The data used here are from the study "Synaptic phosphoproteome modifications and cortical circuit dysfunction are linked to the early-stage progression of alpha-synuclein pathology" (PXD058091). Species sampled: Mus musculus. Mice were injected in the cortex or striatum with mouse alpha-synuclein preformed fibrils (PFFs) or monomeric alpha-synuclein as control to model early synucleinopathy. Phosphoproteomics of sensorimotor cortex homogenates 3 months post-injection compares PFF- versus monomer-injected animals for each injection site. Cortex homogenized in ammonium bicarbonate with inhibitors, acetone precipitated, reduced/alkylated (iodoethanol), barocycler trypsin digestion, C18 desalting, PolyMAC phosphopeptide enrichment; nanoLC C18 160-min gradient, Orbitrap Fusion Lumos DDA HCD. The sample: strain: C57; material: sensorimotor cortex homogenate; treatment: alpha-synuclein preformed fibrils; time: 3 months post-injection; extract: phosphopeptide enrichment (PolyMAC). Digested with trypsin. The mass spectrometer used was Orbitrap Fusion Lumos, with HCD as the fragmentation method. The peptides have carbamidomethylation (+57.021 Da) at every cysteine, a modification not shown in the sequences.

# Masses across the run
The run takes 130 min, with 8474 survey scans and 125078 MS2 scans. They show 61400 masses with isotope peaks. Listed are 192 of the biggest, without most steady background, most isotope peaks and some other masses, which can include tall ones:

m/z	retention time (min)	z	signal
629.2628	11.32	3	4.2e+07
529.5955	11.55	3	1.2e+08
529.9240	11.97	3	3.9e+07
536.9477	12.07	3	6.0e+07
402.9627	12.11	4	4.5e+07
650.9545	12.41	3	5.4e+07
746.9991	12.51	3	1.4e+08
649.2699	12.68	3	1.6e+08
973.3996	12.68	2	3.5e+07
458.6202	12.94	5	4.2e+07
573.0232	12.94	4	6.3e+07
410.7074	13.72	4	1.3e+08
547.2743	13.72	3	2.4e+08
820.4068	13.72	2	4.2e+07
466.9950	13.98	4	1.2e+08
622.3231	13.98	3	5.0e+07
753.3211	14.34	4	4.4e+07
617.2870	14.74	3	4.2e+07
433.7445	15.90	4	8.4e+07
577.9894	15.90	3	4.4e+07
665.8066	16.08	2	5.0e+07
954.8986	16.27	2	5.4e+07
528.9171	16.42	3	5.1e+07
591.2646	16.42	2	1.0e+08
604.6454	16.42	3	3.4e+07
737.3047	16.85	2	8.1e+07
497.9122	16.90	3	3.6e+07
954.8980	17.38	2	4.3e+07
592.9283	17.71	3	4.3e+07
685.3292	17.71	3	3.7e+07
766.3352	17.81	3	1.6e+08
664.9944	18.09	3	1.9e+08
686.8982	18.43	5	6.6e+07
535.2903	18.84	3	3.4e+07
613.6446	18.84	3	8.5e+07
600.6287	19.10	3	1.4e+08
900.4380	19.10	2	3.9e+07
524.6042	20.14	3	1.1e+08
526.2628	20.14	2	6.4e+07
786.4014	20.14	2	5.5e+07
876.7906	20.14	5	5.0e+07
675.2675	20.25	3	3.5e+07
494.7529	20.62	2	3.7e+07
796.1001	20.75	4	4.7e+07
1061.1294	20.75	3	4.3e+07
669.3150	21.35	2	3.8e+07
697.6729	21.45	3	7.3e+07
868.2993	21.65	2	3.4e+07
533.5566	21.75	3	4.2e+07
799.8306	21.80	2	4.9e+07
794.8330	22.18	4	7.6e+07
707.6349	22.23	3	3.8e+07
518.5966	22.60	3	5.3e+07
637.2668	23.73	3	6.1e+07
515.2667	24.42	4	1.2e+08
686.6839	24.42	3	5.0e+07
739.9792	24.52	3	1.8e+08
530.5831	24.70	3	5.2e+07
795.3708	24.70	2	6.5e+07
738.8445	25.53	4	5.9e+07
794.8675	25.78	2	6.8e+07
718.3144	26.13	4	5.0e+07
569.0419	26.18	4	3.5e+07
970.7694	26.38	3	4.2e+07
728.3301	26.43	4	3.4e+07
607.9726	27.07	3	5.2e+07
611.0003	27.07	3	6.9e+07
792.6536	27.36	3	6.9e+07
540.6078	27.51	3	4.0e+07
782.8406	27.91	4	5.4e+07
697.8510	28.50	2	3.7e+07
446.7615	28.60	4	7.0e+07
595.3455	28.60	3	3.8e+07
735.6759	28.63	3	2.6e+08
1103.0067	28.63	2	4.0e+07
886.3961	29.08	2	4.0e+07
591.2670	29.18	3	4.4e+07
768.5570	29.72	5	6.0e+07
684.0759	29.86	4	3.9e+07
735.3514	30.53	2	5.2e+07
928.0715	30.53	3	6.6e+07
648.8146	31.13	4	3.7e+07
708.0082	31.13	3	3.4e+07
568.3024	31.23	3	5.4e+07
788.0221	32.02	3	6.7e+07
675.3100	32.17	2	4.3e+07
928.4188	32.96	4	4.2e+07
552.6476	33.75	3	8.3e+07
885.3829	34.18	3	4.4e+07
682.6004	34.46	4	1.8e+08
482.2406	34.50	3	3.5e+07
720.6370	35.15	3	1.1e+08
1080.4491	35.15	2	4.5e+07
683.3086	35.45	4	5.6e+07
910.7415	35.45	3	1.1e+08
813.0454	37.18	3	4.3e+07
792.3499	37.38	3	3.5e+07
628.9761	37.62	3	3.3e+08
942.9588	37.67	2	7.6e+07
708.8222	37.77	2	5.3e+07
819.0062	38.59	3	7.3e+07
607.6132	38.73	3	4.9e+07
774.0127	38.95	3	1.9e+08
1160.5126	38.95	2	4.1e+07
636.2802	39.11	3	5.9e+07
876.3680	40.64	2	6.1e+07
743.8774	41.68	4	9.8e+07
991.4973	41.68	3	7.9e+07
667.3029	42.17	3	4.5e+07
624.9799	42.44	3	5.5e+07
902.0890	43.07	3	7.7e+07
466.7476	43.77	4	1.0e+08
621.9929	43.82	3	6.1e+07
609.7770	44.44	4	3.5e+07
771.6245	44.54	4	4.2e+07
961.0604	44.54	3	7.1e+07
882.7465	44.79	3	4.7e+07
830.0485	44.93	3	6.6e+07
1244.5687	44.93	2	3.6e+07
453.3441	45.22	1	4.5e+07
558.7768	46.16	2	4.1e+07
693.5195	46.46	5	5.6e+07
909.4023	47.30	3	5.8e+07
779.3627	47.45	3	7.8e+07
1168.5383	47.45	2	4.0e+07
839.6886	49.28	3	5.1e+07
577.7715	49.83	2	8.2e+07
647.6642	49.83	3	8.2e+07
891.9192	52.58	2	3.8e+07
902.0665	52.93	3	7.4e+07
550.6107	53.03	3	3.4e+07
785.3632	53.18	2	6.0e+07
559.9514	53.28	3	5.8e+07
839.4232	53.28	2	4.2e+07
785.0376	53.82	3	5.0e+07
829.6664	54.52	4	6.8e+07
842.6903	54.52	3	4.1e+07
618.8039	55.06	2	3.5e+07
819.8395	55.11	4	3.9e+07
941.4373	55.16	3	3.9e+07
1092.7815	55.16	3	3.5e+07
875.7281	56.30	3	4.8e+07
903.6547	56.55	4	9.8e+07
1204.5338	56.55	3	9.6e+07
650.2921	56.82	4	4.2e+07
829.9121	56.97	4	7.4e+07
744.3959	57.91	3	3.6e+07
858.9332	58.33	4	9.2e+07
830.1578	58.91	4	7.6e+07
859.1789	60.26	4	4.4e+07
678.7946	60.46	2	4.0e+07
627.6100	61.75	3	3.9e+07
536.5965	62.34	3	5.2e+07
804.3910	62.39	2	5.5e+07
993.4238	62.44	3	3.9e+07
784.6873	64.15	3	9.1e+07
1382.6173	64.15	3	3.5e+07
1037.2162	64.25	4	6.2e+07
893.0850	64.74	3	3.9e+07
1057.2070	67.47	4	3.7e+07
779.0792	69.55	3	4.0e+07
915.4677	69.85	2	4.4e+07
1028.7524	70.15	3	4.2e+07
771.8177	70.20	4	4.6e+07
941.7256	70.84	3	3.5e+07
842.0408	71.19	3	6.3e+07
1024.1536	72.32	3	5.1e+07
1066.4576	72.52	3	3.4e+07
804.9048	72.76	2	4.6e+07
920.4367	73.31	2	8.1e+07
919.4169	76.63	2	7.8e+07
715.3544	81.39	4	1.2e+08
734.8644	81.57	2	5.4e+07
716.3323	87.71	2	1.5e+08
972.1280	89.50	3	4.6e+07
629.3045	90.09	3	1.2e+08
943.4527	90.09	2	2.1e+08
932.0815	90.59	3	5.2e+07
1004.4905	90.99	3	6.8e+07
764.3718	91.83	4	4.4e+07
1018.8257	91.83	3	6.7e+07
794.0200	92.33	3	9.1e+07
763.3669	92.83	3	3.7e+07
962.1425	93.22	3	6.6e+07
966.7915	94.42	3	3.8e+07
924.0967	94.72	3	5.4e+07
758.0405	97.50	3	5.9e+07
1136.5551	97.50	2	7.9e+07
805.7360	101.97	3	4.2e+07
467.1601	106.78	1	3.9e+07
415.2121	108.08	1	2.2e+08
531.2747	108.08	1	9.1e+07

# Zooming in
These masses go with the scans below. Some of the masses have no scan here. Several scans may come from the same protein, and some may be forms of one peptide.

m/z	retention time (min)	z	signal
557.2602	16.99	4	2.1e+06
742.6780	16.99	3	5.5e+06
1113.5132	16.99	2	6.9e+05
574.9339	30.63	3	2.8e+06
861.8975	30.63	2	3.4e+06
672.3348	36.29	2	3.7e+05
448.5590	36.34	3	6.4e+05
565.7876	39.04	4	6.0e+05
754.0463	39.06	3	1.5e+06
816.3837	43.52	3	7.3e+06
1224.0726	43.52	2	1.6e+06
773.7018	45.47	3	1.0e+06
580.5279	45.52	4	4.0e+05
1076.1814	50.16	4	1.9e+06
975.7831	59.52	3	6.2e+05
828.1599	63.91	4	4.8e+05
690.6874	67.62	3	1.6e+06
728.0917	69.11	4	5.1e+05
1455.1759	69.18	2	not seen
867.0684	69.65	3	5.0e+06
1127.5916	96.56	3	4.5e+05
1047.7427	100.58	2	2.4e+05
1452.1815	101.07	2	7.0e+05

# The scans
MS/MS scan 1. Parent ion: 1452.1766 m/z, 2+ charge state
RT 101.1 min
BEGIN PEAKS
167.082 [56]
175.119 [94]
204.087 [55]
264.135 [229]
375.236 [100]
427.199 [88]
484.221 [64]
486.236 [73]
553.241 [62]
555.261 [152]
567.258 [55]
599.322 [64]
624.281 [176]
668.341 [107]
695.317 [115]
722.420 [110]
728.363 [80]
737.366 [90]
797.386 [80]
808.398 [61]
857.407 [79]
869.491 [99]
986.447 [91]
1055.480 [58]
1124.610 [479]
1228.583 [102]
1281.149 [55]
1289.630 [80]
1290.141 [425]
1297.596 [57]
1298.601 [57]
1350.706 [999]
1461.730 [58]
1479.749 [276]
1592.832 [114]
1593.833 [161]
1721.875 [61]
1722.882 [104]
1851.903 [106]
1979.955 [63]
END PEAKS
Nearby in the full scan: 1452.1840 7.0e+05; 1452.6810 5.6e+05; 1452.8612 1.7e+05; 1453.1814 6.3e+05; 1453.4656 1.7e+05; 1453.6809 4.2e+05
Likeliest peptide: ASS[+79.9663]PPYGALEEELEPEPSAFSFLSLR
Confidence in the match: likely
Alternatives: AS[+79.9663]SPPYGALEEELEPEPSAFSFLSLR - unlikely; ASSPPY[+79.9663]GALEEELEPEPSAFSFLSLR - unlikely
Source protein: Spermatogenesis-associated protein 2-like protein (Spata2l, Q8BNN1)
Interpreted peaks for the leading candidate: y12 (1350.706), y10 (1124.610), y13 (1479.749), y14+i (1593.833), y14 (1592.832), y6 (722.420), y15+i (1722.882), y3 (375.236), y7 (869.491), y1 (175.119), y23^2 (1289.630), internal PPYGA (486.236), internal PPYGAL (599.322), y17 (1979.955), y15 (1721.875), y13-18 (1461.730)

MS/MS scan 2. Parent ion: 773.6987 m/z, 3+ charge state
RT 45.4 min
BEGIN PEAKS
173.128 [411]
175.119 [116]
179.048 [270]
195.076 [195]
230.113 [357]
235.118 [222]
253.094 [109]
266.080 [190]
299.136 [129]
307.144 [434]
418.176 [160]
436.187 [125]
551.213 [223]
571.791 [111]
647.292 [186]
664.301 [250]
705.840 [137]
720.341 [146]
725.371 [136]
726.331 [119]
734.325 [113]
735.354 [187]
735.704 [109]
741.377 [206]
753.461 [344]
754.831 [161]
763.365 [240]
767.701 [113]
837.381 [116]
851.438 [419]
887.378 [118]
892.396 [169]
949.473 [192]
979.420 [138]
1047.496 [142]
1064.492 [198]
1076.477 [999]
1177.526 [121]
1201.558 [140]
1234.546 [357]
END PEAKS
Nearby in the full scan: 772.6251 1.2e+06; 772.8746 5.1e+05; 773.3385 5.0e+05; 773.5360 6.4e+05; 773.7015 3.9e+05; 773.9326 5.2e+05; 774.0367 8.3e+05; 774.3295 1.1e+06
Likeliest peptide: S[+79.9663]RSLTLLPHGTPSSASPCSQR
Confidence in the match: possible
Alternatives: SRS[+79.9663]LTLLPHGTPSSASPCSQR - unlikely; SRSLT[+79.9663]LLPHGTPSSASPCSQR - unlikely
Source protein: Oxysterol-binding protein-related protein 10 (Osbpl10, S4R1M9)
Interpreted peaks for the leading candidate: y10 (1076.477), b7 (851.438), y12 (1234.546), b7-98 (753.461), internal PH (235.118), y5 (647.292), y8 (892.396), b6-18 (720.341), y9 (979.420), b13-17^2 (705.840), y11 (1177.526), y1 (175.119), y6 (734.325), parent-18^3 (767.701), b10^2 (571.791)

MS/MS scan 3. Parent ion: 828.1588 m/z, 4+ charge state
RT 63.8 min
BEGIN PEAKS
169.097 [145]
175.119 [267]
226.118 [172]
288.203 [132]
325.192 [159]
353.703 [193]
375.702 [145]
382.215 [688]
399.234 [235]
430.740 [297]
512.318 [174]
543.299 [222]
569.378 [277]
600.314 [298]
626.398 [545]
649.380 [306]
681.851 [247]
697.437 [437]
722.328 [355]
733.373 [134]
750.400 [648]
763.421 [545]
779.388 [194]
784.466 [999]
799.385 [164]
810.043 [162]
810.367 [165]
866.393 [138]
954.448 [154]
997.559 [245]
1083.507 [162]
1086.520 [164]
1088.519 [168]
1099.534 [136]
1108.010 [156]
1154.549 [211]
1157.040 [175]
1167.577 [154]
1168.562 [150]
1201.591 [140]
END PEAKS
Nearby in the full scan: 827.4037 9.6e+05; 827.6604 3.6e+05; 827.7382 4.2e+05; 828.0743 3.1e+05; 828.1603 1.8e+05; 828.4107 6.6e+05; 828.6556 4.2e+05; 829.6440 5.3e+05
Likeliest peptide: RLEIHGGPPQNYISS[+79.9663]HTSEENVSAGPAILR
Confidence in the match: unlikely
Alternatives: RLEIHGGPPQNYISSHTS[+79.9663]EENVSAGPAILR - unlikely; RLEIHGGPPQNYIS[+79.9663]SHTSEENVSAGPAILR - unlikely; RLEIHGGPPQNYISSHT[+79.9663]SEENVSAGPAILR - unlikely
Source protein: DmX-like protein 1 (Dmxl1, Q6PNC0)
Interpreted peaks for the leading candidate: y8 (784.466), b7^2 (382.215), y6 (626.398), b7 (763.421), y7 (697.437), b5 (649.380), b11^2 (600.314), b8^2 (430.740), y5 (569.378), y1 (175.119), b12^2 (681.851), b3 (399.234), b10^2 (543.299), b6^2 (353.703), b4 (512.318), internal PQ (226.118), b19-18^2 (1083.507), b5^2 (325.192), internal PA (169.097), y2 (288.203)

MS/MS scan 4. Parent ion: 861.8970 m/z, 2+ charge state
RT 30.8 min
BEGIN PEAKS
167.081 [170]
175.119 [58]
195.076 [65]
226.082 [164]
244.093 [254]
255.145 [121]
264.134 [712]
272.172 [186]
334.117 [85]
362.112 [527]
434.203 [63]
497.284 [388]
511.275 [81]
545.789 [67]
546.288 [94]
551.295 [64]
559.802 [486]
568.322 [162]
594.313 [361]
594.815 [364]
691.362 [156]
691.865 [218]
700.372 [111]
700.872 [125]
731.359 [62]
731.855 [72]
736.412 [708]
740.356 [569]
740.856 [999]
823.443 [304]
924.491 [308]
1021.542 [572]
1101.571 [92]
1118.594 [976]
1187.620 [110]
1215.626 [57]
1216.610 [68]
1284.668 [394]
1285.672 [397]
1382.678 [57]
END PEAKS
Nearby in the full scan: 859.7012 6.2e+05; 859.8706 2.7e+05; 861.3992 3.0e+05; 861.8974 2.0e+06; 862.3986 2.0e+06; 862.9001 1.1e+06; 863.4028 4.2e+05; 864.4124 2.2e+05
Likeliest peptide: ENPPS[+79.9663]PPTSPAAPQPR
Confidence in the match: confident
Source protein: Swi5-dependent recombination DNA repair protein 1 homolog (Sfr1, Q8BP27)
Interpreted peaks: y14^2+i (740.856), y11 (1118.594), y7 (736.412), y10 (1021.542), y14^2 (740.356), internal PPS[+79.9663] (362.112), y11^2 (559.802), y13-98+i (1285.672), y13-98 (1284.668), y4 (497.284), y12-98^2+i (594.815), y12-98^2 (594.313), y9 (924.491), y8 (823.443), b2 (244.093), y14-98^2+i (691.865), y2 (272.172), b2-18 (226.082), y5 (568.322), y14-98^2 (691.362), y2-17 (255.145), y12-98 (1187.620), y11-17 (1101.571), y10^2 (511.275), y5-17 (551.295), y1 (175.119)

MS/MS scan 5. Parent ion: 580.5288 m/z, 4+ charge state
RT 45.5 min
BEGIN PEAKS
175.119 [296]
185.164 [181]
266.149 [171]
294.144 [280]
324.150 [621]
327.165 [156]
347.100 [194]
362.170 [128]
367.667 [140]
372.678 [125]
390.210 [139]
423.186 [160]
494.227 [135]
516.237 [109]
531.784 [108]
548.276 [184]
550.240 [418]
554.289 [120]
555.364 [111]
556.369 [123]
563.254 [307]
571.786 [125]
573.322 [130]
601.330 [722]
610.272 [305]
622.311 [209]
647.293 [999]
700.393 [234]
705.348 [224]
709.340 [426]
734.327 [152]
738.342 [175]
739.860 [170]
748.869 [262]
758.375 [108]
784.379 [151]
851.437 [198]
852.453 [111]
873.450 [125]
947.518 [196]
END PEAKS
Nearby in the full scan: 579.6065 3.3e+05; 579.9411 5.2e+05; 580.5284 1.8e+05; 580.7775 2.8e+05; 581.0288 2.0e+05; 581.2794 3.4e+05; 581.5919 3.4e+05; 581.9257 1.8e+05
Likeliest peptide: SRS[+79.9663]LTLLPHGTPSSASPCSQR
Confidence in the match: unlikely
Alternatives: SRSLT[+79.9663]LLPHGTPSSASPCSQR - unlikely; S[+79.9663]RSLTLLPHGTPSSASPCSQR - unlikely
Source protein: Oxysterol-binding protein-related protein 10 (Osbpl10, S4R1M9)
Interpreted peaks for the leading candidate: y5 (647.293), y5^2 (324.150), y4 (550.240), y1 (175.119), b14-18^2 (748.869), b13-18^2 (705.348), b11^2 (622.311), b7 (851.437), y6 (734.327), b15-18^2 (784.379), y6^2 (367.667), y3 (390.210), b11-98^2 (573.322), b10^2 (571.786)

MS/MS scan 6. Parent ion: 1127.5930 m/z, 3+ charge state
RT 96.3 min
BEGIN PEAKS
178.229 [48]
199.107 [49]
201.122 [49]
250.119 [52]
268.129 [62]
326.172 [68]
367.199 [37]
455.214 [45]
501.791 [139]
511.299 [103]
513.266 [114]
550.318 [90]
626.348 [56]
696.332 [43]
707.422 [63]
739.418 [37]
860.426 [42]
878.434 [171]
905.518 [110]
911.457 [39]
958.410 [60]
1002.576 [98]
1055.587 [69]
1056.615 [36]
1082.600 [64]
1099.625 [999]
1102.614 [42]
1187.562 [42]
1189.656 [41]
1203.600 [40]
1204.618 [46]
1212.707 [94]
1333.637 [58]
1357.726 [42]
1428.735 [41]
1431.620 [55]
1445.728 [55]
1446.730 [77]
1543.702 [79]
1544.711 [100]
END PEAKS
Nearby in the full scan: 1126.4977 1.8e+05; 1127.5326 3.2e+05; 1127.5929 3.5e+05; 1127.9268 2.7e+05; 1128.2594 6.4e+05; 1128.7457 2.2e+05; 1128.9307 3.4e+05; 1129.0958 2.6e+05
Likeliest peptide: HGLSSVDS[+79.9663]LPLDELPSTVQLLPPPTPVPAPAR
Confidence in the match: likely
Alternatives: HGLS[+79.9663]SVDSLPLDELPSTVQLLPPPTPVPAPAR - unlikely; HGLSS[+79.9663]VDSLPLDELPSTVQLLPPPTPVPAPAR - unlikely
Source protein: Proline-rich transmembrane protein 3 (Prrt3, Q6PE13)
Interpreted peaks for the leading candidate: y11 (1099.625), b9-98 (878.434), y10^2 (501.791), internal PSTVQ (513.266), y9 (905.518), y5 (511.299), b14+i (1544.711), y10 (1002.576), y12 (1212.707), y11^2 (550.318), b14 (1543.702), b14-98+i (1446.730), internal PLD (326.172), y11-17 (1082.600), y7 (707.422), b9-18 (958.410), internal PSTVQL (626.348), b14-98 (1445.728), internal LS (201.122), internal PT (199.107), internal PLDE (455.214), b7 (696.332), b12-98 (1203.600)

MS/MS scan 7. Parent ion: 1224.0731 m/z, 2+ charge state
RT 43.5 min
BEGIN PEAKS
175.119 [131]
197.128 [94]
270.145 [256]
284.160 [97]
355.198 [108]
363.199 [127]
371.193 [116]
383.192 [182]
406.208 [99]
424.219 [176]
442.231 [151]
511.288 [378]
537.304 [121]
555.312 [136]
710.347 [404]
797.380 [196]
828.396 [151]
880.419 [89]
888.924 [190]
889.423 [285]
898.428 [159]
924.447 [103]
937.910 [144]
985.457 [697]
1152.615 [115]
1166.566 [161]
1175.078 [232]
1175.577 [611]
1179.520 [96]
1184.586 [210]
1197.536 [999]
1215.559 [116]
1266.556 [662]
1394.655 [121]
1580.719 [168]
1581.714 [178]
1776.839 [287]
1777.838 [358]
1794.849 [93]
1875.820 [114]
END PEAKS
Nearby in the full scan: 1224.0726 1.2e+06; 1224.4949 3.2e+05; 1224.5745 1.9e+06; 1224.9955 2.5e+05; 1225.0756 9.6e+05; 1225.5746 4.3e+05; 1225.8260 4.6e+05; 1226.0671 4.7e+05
Likeliest peptide: LSSLTAPVGEKS[+79.9663]PDSTSPSYSTR
Confidence in the match: confident
Source protein: Trafficking protein particle complex subunit 12 (Trappc12, Q8K2L8)
Interpreted peaks: y11 (1197.536), y9 (985.457), y12-98 (1266.556), parent-98^2+i (1175.577), y6 (710.347), internal PVGEK (511.288), y17-98+i (1777.838), y17-98 (1776.839), y17-98^2+i (889.423), b3-18 (270.145), parent-98^2 (1175.078), y7 (797.380), y17-98^2 (888.924), internal PVGE (383.192), y15-98+i (1581.714), y15-98 (1580.719), y8 (898.428), y17^2 (937.910), b6-18 (555.312), y1 (175.119), y3 (363.199), y13-98 (1394.655), parent-17^2 (1215.559), b12-98 (1152.615), y18-98^2 (924.447), y11-18 (1179.520), internal PV (197.128), y8-18 (880.419)

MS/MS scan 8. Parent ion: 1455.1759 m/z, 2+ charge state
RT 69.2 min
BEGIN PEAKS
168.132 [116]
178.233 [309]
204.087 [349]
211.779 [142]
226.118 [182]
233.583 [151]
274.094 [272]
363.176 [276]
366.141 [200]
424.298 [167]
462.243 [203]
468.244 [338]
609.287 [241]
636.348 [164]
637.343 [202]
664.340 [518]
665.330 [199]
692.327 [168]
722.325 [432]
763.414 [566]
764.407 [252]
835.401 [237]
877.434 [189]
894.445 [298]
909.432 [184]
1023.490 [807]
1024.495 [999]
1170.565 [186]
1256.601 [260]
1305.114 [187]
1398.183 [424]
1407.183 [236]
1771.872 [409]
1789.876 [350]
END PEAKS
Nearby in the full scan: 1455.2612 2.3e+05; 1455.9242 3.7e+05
Likeliest peptide: TSLPQHVMEPPVGAAAAGTSGSS[+79.9663]LDSFSK
Confidence in the match: unlikely
Alternatives: TSLPQHVMEPPVGAAAAGTSGS[+79.9663]SLDSFSK - unlikely; TSLPQHVMEPPVGAAAAGTS[+79.9663]GSSLDSFSK - unlikely
Source protein: Proline-rich transmembrane protein 3 (Prrt3, Q6PE13), if the peptide is right
Interpreted peaks for the leading candidate: b9+i (1024.495), b9 (1023.490), b7 (763.414), b6 (664.340), internal PQHVME (722.325), y4 (468.244), b8 (894.445), internal PQH (363.176), internal PQHV (462.243), y9-98 (909.432), a6 (636.348)

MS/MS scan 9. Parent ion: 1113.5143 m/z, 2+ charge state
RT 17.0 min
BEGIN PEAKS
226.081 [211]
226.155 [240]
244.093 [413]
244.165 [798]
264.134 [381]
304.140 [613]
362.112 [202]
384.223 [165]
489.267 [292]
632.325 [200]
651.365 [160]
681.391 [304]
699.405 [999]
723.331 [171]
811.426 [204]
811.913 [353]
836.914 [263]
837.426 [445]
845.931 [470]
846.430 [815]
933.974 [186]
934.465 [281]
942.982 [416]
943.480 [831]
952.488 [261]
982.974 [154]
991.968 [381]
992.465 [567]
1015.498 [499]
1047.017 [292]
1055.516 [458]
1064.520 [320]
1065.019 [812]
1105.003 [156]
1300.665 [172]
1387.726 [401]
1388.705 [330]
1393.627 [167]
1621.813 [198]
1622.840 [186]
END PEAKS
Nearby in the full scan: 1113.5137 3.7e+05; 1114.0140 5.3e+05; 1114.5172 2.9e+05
Likeliest peptide: ENPPS[+79.9663]PHSNSSGKQPLSGTPK
Confidence in the match: probable
Source protein: Swi5-dependent recombination DNA repair protein 1 homolog (Sfr1, Q8BP27)
Interpreted peaks: y7 (699.405), y19-98^2+i (943.480), y17-98^2+i (846.430), y2 (244.165), y19^2+i (992.465), y17-98^2 (845.931), y19-98^2 (942.982), b2 (244.093), y14 (1387.726), y19^2 (991.968), parent-98^2 (1064.520), y7-18 (681.391), y5 (489.267), y2-18 (226.155), b2-18 (226.081), y16^2 (811.426), internal PPS[+79.9663] (362.112), y16 (1621.813), y13 (1300.665), y4-18 (384.223), parent-17^2 (1105.003), y19-18^2 (982.974)

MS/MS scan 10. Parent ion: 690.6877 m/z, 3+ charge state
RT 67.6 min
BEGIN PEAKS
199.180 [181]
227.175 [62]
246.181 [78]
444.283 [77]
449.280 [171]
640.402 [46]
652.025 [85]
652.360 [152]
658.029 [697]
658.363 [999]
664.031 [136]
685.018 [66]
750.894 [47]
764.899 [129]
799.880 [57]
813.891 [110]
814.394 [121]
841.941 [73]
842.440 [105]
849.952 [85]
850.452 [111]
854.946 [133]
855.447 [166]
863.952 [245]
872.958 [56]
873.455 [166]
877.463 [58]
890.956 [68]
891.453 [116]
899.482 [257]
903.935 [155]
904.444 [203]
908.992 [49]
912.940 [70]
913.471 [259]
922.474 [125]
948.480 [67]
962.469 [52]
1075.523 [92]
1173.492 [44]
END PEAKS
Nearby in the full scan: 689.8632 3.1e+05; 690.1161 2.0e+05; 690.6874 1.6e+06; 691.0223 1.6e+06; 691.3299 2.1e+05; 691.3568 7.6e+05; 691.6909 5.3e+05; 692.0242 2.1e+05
Likeliest peptide: LLS[+79.9663]FRSMEETRPVPTVK
Confidence in the match: possible
Alternatives: LLSFRS[+79.9663]MEETRPVPTVK - possible
Source protein: Zinc finger ZZ-type and EF-hand domain-containing protein 1 (Zzef1, Q5SSH7)
Interpreted peaks for the leading candidate: parent-98^3+i (658.363), parent-98^3 (658.029), b15-98^2 (863.952), b15-18^2+i (904.444), a2 (199.180), y8^2 (449.280), y15-98^2 (873.455), b15-18^2 (903.935), b13-98^2 (764.899), b13^2+i (814.394), b13^2 (813.891), b9-98 (1075.523), y2 (246.181), y4 (444.283), b15^2 (912.940), parent-17^3 (685.018), b2 (227.175), b16^2 (962.469), y6 (640.402), b9 (1173.492)

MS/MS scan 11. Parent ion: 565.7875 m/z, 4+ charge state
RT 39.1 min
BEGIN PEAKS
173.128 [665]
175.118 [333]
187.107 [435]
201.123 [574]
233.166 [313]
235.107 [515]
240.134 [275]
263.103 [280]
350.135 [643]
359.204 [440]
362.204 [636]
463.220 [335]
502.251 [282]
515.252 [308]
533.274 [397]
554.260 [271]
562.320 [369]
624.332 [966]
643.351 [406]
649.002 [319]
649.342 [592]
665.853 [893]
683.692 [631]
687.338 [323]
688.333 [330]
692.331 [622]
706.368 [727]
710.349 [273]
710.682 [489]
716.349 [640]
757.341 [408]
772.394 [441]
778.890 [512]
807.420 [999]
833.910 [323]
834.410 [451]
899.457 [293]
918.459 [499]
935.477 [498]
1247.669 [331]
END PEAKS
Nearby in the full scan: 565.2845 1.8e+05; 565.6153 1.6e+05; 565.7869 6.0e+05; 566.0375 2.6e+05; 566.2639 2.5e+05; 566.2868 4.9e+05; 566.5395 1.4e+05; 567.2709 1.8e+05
Likeliest peptide: ISDFLQKT[+79.9663]PSKQTGSSIGGTK
Confidence in the match: confident
Source protein: TBC1 domain family member 9B (Tbc1d9b, Q5SVR0)
Interpreted peaks: y9 (807.420), y13^2 (624.332), y14-98^2 (665.853), y8 (706.368), a2 (173.128), internal SDF (350.135), y20^3 (716.349), y4 (362.204), y18^3+i (649.342), b2 (201.123), internal DF-28 (235.107), y15^2 (778.890), y10-17 (918.459), y10 (935.477), y16-17^2 (834.410), y6 (562.320), b4 (463.220), y13 (1247.669), y16-18^2 (833.910), y19^3 (687.338), y18^3 (649.002), y17^2 (899.457), internal DF (263.103)

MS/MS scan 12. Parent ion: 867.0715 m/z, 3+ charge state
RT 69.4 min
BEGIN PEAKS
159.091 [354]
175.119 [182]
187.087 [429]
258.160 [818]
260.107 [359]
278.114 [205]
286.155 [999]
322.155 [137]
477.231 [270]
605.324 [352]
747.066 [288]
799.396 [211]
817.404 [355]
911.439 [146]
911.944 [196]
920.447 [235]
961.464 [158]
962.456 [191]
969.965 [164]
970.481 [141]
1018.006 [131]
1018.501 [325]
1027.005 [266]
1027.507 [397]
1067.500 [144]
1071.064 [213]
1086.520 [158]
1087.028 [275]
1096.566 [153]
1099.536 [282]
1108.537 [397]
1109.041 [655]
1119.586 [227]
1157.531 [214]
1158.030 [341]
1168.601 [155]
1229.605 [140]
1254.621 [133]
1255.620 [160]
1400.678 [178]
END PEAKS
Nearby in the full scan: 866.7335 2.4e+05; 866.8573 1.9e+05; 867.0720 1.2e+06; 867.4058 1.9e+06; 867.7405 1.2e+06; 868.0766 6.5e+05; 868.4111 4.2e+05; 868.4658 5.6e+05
Likeliest peptide: VWYNVENWRPAVTS[+79.9663]PDKNSEK
Confidence in the match: probable
Source protein: DmX-like protein 1 (Dmxl1, Q6PNC0)
Interpreted peaks: b2 (286.155), a2 (258.160), y19-98^2+i (1109.041), y18-98^2+i (1027.507), y19-98^2 (1108.537), y7 (817.404), imm. W (159.091), y5 (605.324), y19^2+i (1158.030), y4 (477.231), y18-98^2 (1027.005), y16-98^2 (920.447), y19^2 (1157.531), y7-18 (799.396), internal YN (278.114)

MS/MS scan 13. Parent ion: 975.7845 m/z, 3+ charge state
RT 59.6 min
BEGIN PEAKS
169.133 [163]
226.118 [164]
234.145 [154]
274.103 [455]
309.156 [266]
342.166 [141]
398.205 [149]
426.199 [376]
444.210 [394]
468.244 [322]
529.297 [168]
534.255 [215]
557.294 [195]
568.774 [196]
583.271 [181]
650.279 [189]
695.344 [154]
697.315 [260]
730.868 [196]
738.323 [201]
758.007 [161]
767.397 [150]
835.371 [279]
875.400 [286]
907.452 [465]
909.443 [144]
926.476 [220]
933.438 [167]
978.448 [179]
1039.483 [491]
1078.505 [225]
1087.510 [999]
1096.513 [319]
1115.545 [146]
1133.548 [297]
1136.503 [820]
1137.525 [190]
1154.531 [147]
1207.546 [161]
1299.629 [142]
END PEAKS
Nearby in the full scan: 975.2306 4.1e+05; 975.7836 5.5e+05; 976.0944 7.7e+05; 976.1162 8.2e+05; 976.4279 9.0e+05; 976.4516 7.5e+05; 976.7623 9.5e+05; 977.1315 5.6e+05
Likeliest peptide: TSLPQHVM[+15.9949]EPPVGAAAAGTSGS[+79.9663]SLDSFSK
Confidence in the match: unlikely
Alternatives: TSLPQHVM[+15.9949]EPPVGAAAAGTSGSS[+79.9663]LDSFSK - unlikely; TSLPQHVM[+15.9949]EPPVGAAAAGTS[+79.9663]GSSLDSFSK - unlikely; TSLPQHVM[+15.9949]EPPVGAAAAGT[+79.9663]SGSSLDSFSK - unlikely
Source protein: Proline-rich transmembrane protein 3 (Prrt3, Q6PE13)
Interpreted peaks for the leading candidate: b9 (1039.483), b19-18^2 (907.452), y4 (468.244), internal PQHVM[+15.9949]E (738.323), b14^2 (730.868), b10^2 (568.774), y5 (583.271), y2 (234.145), b13^2 (695.344), y12-98 (1154.531)

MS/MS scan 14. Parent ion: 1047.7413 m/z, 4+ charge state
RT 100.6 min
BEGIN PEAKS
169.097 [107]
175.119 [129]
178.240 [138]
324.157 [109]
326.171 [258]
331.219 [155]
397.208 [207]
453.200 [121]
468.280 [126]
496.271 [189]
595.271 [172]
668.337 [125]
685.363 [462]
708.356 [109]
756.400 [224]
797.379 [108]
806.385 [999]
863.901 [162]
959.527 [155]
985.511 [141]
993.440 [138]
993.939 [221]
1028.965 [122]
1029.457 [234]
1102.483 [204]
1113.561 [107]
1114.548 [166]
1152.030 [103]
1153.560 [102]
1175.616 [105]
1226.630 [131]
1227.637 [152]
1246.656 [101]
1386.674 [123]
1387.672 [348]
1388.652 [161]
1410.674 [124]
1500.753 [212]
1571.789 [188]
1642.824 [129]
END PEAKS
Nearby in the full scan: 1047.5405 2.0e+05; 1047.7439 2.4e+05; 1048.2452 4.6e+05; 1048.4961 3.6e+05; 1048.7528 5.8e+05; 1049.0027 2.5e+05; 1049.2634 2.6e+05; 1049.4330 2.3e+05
Likeliest peptide: APLDVPES[+79.9663]PKPFSQIQAVFAGSDDPFATALSMSEMDRR
Confidence in the match: likely
Alternatives: APLDVPESPKPFS[+79.9663]QIQAVFAGSDDPFATALSMSEMDRR - unlikely
Source protein: Trafficking protein particle complex subunit 12 (Trappc12, Q8K2L8)
Interpreted peaks for the leading candidate: y14^2 (806.385), internal PKPFSQ (685.363), internal PLD (326.171), y18^2+i (993.939), b4 (397.208), y20^2 (1102.483), b5 (496.271), y15^2 (863.901), y2 (331.219), y18^2 (993.440), y1 (175.119), a5 (468.280), y19^2 (1028.965), y14-18^2 (797.379), b2 (169.097), y21^2 (1152.030)

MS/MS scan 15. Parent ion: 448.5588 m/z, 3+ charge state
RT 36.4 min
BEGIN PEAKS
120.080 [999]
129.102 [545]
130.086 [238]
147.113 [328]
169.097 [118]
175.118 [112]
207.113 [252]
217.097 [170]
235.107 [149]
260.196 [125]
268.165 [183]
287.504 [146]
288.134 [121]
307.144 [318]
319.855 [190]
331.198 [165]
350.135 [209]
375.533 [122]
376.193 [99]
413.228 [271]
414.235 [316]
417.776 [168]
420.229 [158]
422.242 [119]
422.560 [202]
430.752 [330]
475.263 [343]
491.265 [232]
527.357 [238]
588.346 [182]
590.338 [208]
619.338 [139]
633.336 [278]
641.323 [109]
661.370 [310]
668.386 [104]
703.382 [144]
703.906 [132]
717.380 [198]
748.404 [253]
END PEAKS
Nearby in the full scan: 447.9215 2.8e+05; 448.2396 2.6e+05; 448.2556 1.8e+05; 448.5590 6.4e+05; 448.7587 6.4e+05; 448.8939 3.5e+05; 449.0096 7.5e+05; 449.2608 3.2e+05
Likeliest peptide: ISDFLQKT[+79.9663]PSK
Confidence in the match: probable
Source protein: TBC1 domain family member 9B (Tbc1d9b, Q5SVR0)
Interpreted peaks: imm. F (120.080), y1-18 (129.102), y1 (147.113), y4-98 (414.235), y1-17 (130.086), internal SDF (350.135), y3 (331.198)
Further peaks fit a co-eluting peptide: FSAVALCK, charge 2, m/z 448.24; its peaks: b2 (235.107), y2 (307.144), y3 (420.229), y4 (491.265), y6 (661.370), y7 (748.404)

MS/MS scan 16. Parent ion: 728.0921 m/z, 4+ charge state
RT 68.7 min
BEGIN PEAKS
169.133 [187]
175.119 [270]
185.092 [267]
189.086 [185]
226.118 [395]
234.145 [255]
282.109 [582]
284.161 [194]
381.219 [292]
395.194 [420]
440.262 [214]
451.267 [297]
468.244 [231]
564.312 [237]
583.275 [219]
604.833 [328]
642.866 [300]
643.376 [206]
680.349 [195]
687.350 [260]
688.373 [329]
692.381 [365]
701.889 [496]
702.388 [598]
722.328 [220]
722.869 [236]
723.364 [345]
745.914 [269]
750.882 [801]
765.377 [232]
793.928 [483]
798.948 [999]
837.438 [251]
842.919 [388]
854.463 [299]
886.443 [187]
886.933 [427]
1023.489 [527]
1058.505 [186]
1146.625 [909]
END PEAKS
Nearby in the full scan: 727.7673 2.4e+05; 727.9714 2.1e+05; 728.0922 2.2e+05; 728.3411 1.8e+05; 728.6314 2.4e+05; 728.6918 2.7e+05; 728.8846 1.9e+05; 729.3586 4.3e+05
Likeliest peptide: TSLPQHVMEPPVGAAAAGTSGSS[+79.9663]LDSFSK
Confidence in the match: possible
Alternatives: TSLPQHVMEPPVGAAAAGTS[+79.9663]GSSLDSFSK - unlikely; TSLPQHVMEPPVGAAAAGT[+79.9663]SGSSLDSFSK - unlikely; TSLPQHVMEPPVGAAAAGTSGS[+79.9663]SLDSFSK - unlikely
Source protein: Proline-rich transmembrane protein 3 (Prrt3, Q6PE13)
Interpreted peaks for the leading candidate: b9 (1023.489), b14^2+i (723.364), y3 (381.219), b13^2 (687.350), y2 (234.145), b14^2 (722.869), y7-98 (765.377), y4 (468.244), internal PQHVME (722.328), y5 (583.275), b3-18 (284.161), b23-98^2 (1058.505), b2 (189.086)

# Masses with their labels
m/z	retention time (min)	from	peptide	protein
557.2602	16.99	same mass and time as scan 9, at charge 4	ENPPS[+79.9663]PHSNSSGKQPLSGTPK	Sfr1
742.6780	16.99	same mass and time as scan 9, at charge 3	ENPPS[+79.9663]PHSNSSGKQPLSGTPK	Sfr1
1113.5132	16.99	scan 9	ENPPS[+79.9663]PHSNSSGKQPLSGTPK	Sfr1
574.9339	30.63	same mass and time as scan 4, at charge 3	ENPPS[+79.9663]PPTSPAAPQPR	Sfr1
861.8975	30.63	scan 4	ENPPS[+79.9663]PPTSPAAPQPR	Sfr1
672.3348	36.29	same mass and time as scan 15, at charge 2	ISDFLQKT[+79.9663]PSK	Tbc1d9b
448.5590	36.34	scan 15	ISDFLQKT[+79.9663]PSK	Tbc1d9b
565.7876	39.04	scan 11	ISDFLQKT[+79.9663]PSKQTGSSIGGTK	Tbc1d9b
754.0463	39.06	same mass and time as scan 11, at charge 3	ISDFLQKT[+79.9663]PSKQTGSSIGGTK	Tbc1d9b
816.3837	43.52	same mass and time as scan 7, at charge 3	LSSLTAPVGEKS[+79.9663]PDSTSPSYSTR	Trappc12
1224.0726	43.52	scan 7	LSSLTAPVGEKS[+79.9663]PDSTSPSYSTR	Trappc12
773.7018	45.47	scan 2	S[+79.9663]RSLTLLPHGTPSSASPCSQR (site uncertain)	Osbpl10
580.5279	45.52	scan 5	SRS[+79.9663]LTLLPHGTPSSASPCSQR (site uncertain)	Osbpl10
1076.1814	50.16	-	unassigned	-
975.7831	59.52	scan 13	TSLPQHVM[+15.9949]EPPVGAAAAGTSGS[+79.9663]SLDSFSK (site uncertain)	Prrt3
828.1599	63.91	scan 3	RLEIHGGPPQNYISS[+79.9663]HTSEENVSAGPAILR (site uncertain)	Dmxl1
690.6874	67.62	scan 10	LLS[+79.9663]FRSMEETRPVPTVK (site uncertain)	Zzef1
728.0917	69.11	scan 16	TSLPQHVMEPPVGAAAAGTSGSS[+79.9663]LDSFSK (site uncertain)	Prrt3
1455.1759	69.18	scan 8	TSLPQHVMEPPVGAAAAGTSGSS[+79.9663]LDSFSK (only a guess)	Prrt3, if the peptide is right
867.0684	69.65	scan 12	VWYNVENWRPAVTS[+79.9663]PDKNSEK	Dmxl1
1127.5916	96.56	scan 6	HGLSSVDS[+79.9663]LPLDELPSTVQLLPPPTPVPAPAR (site uncertain)	Prrt3
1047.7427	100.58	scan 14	APLDVPES[+79.9663]PKPFSQIQAVFAGSDDPFATALSMSEMDRR (site uncertain)	Trappc12
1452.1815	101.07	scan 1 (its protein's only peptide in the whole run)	ASS[+79.9663]PPYGALEEELEPEPSAFSFLSLR (site uncertain)	Spata2l (rests on one peptide)

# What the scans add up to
- Scans 3 and 12: 2 peptides of DmX-like protein 1 (Dmxl1, Q6PNC0). These scans cover residues 193-213 and 2526-2555 of its 3013 residues.
- Scans 4 and 9: 2 peptides of Swi5-dependent recombination DNA repair protein 1 homolog (Sfr1, Q8BP27). These scans cover residues 63-78 and 111-131 of its 319 residues.
- Scans 6, 13 and 16: 2 peptides of Proline-rich transmembrane protein 3 (Prrt3, Q6PE13). These scans cover residues 873-901 and 913-944 of its 971 residues. Scan 8 may belong here too.
- Scans 7 and 14: 2 peptides of Trafficking protein particle complex subunit 12 (Trappc12, Q8K2L8). These scans cover residues 298-320 and 331-368 of its 797 residues.
- Scans 11 and 15: 2 peptides of TBC1 domain family member 9B (Tbc1d9b, Q5SVR0). These scans cover residues 390-410 of its 1263 residues.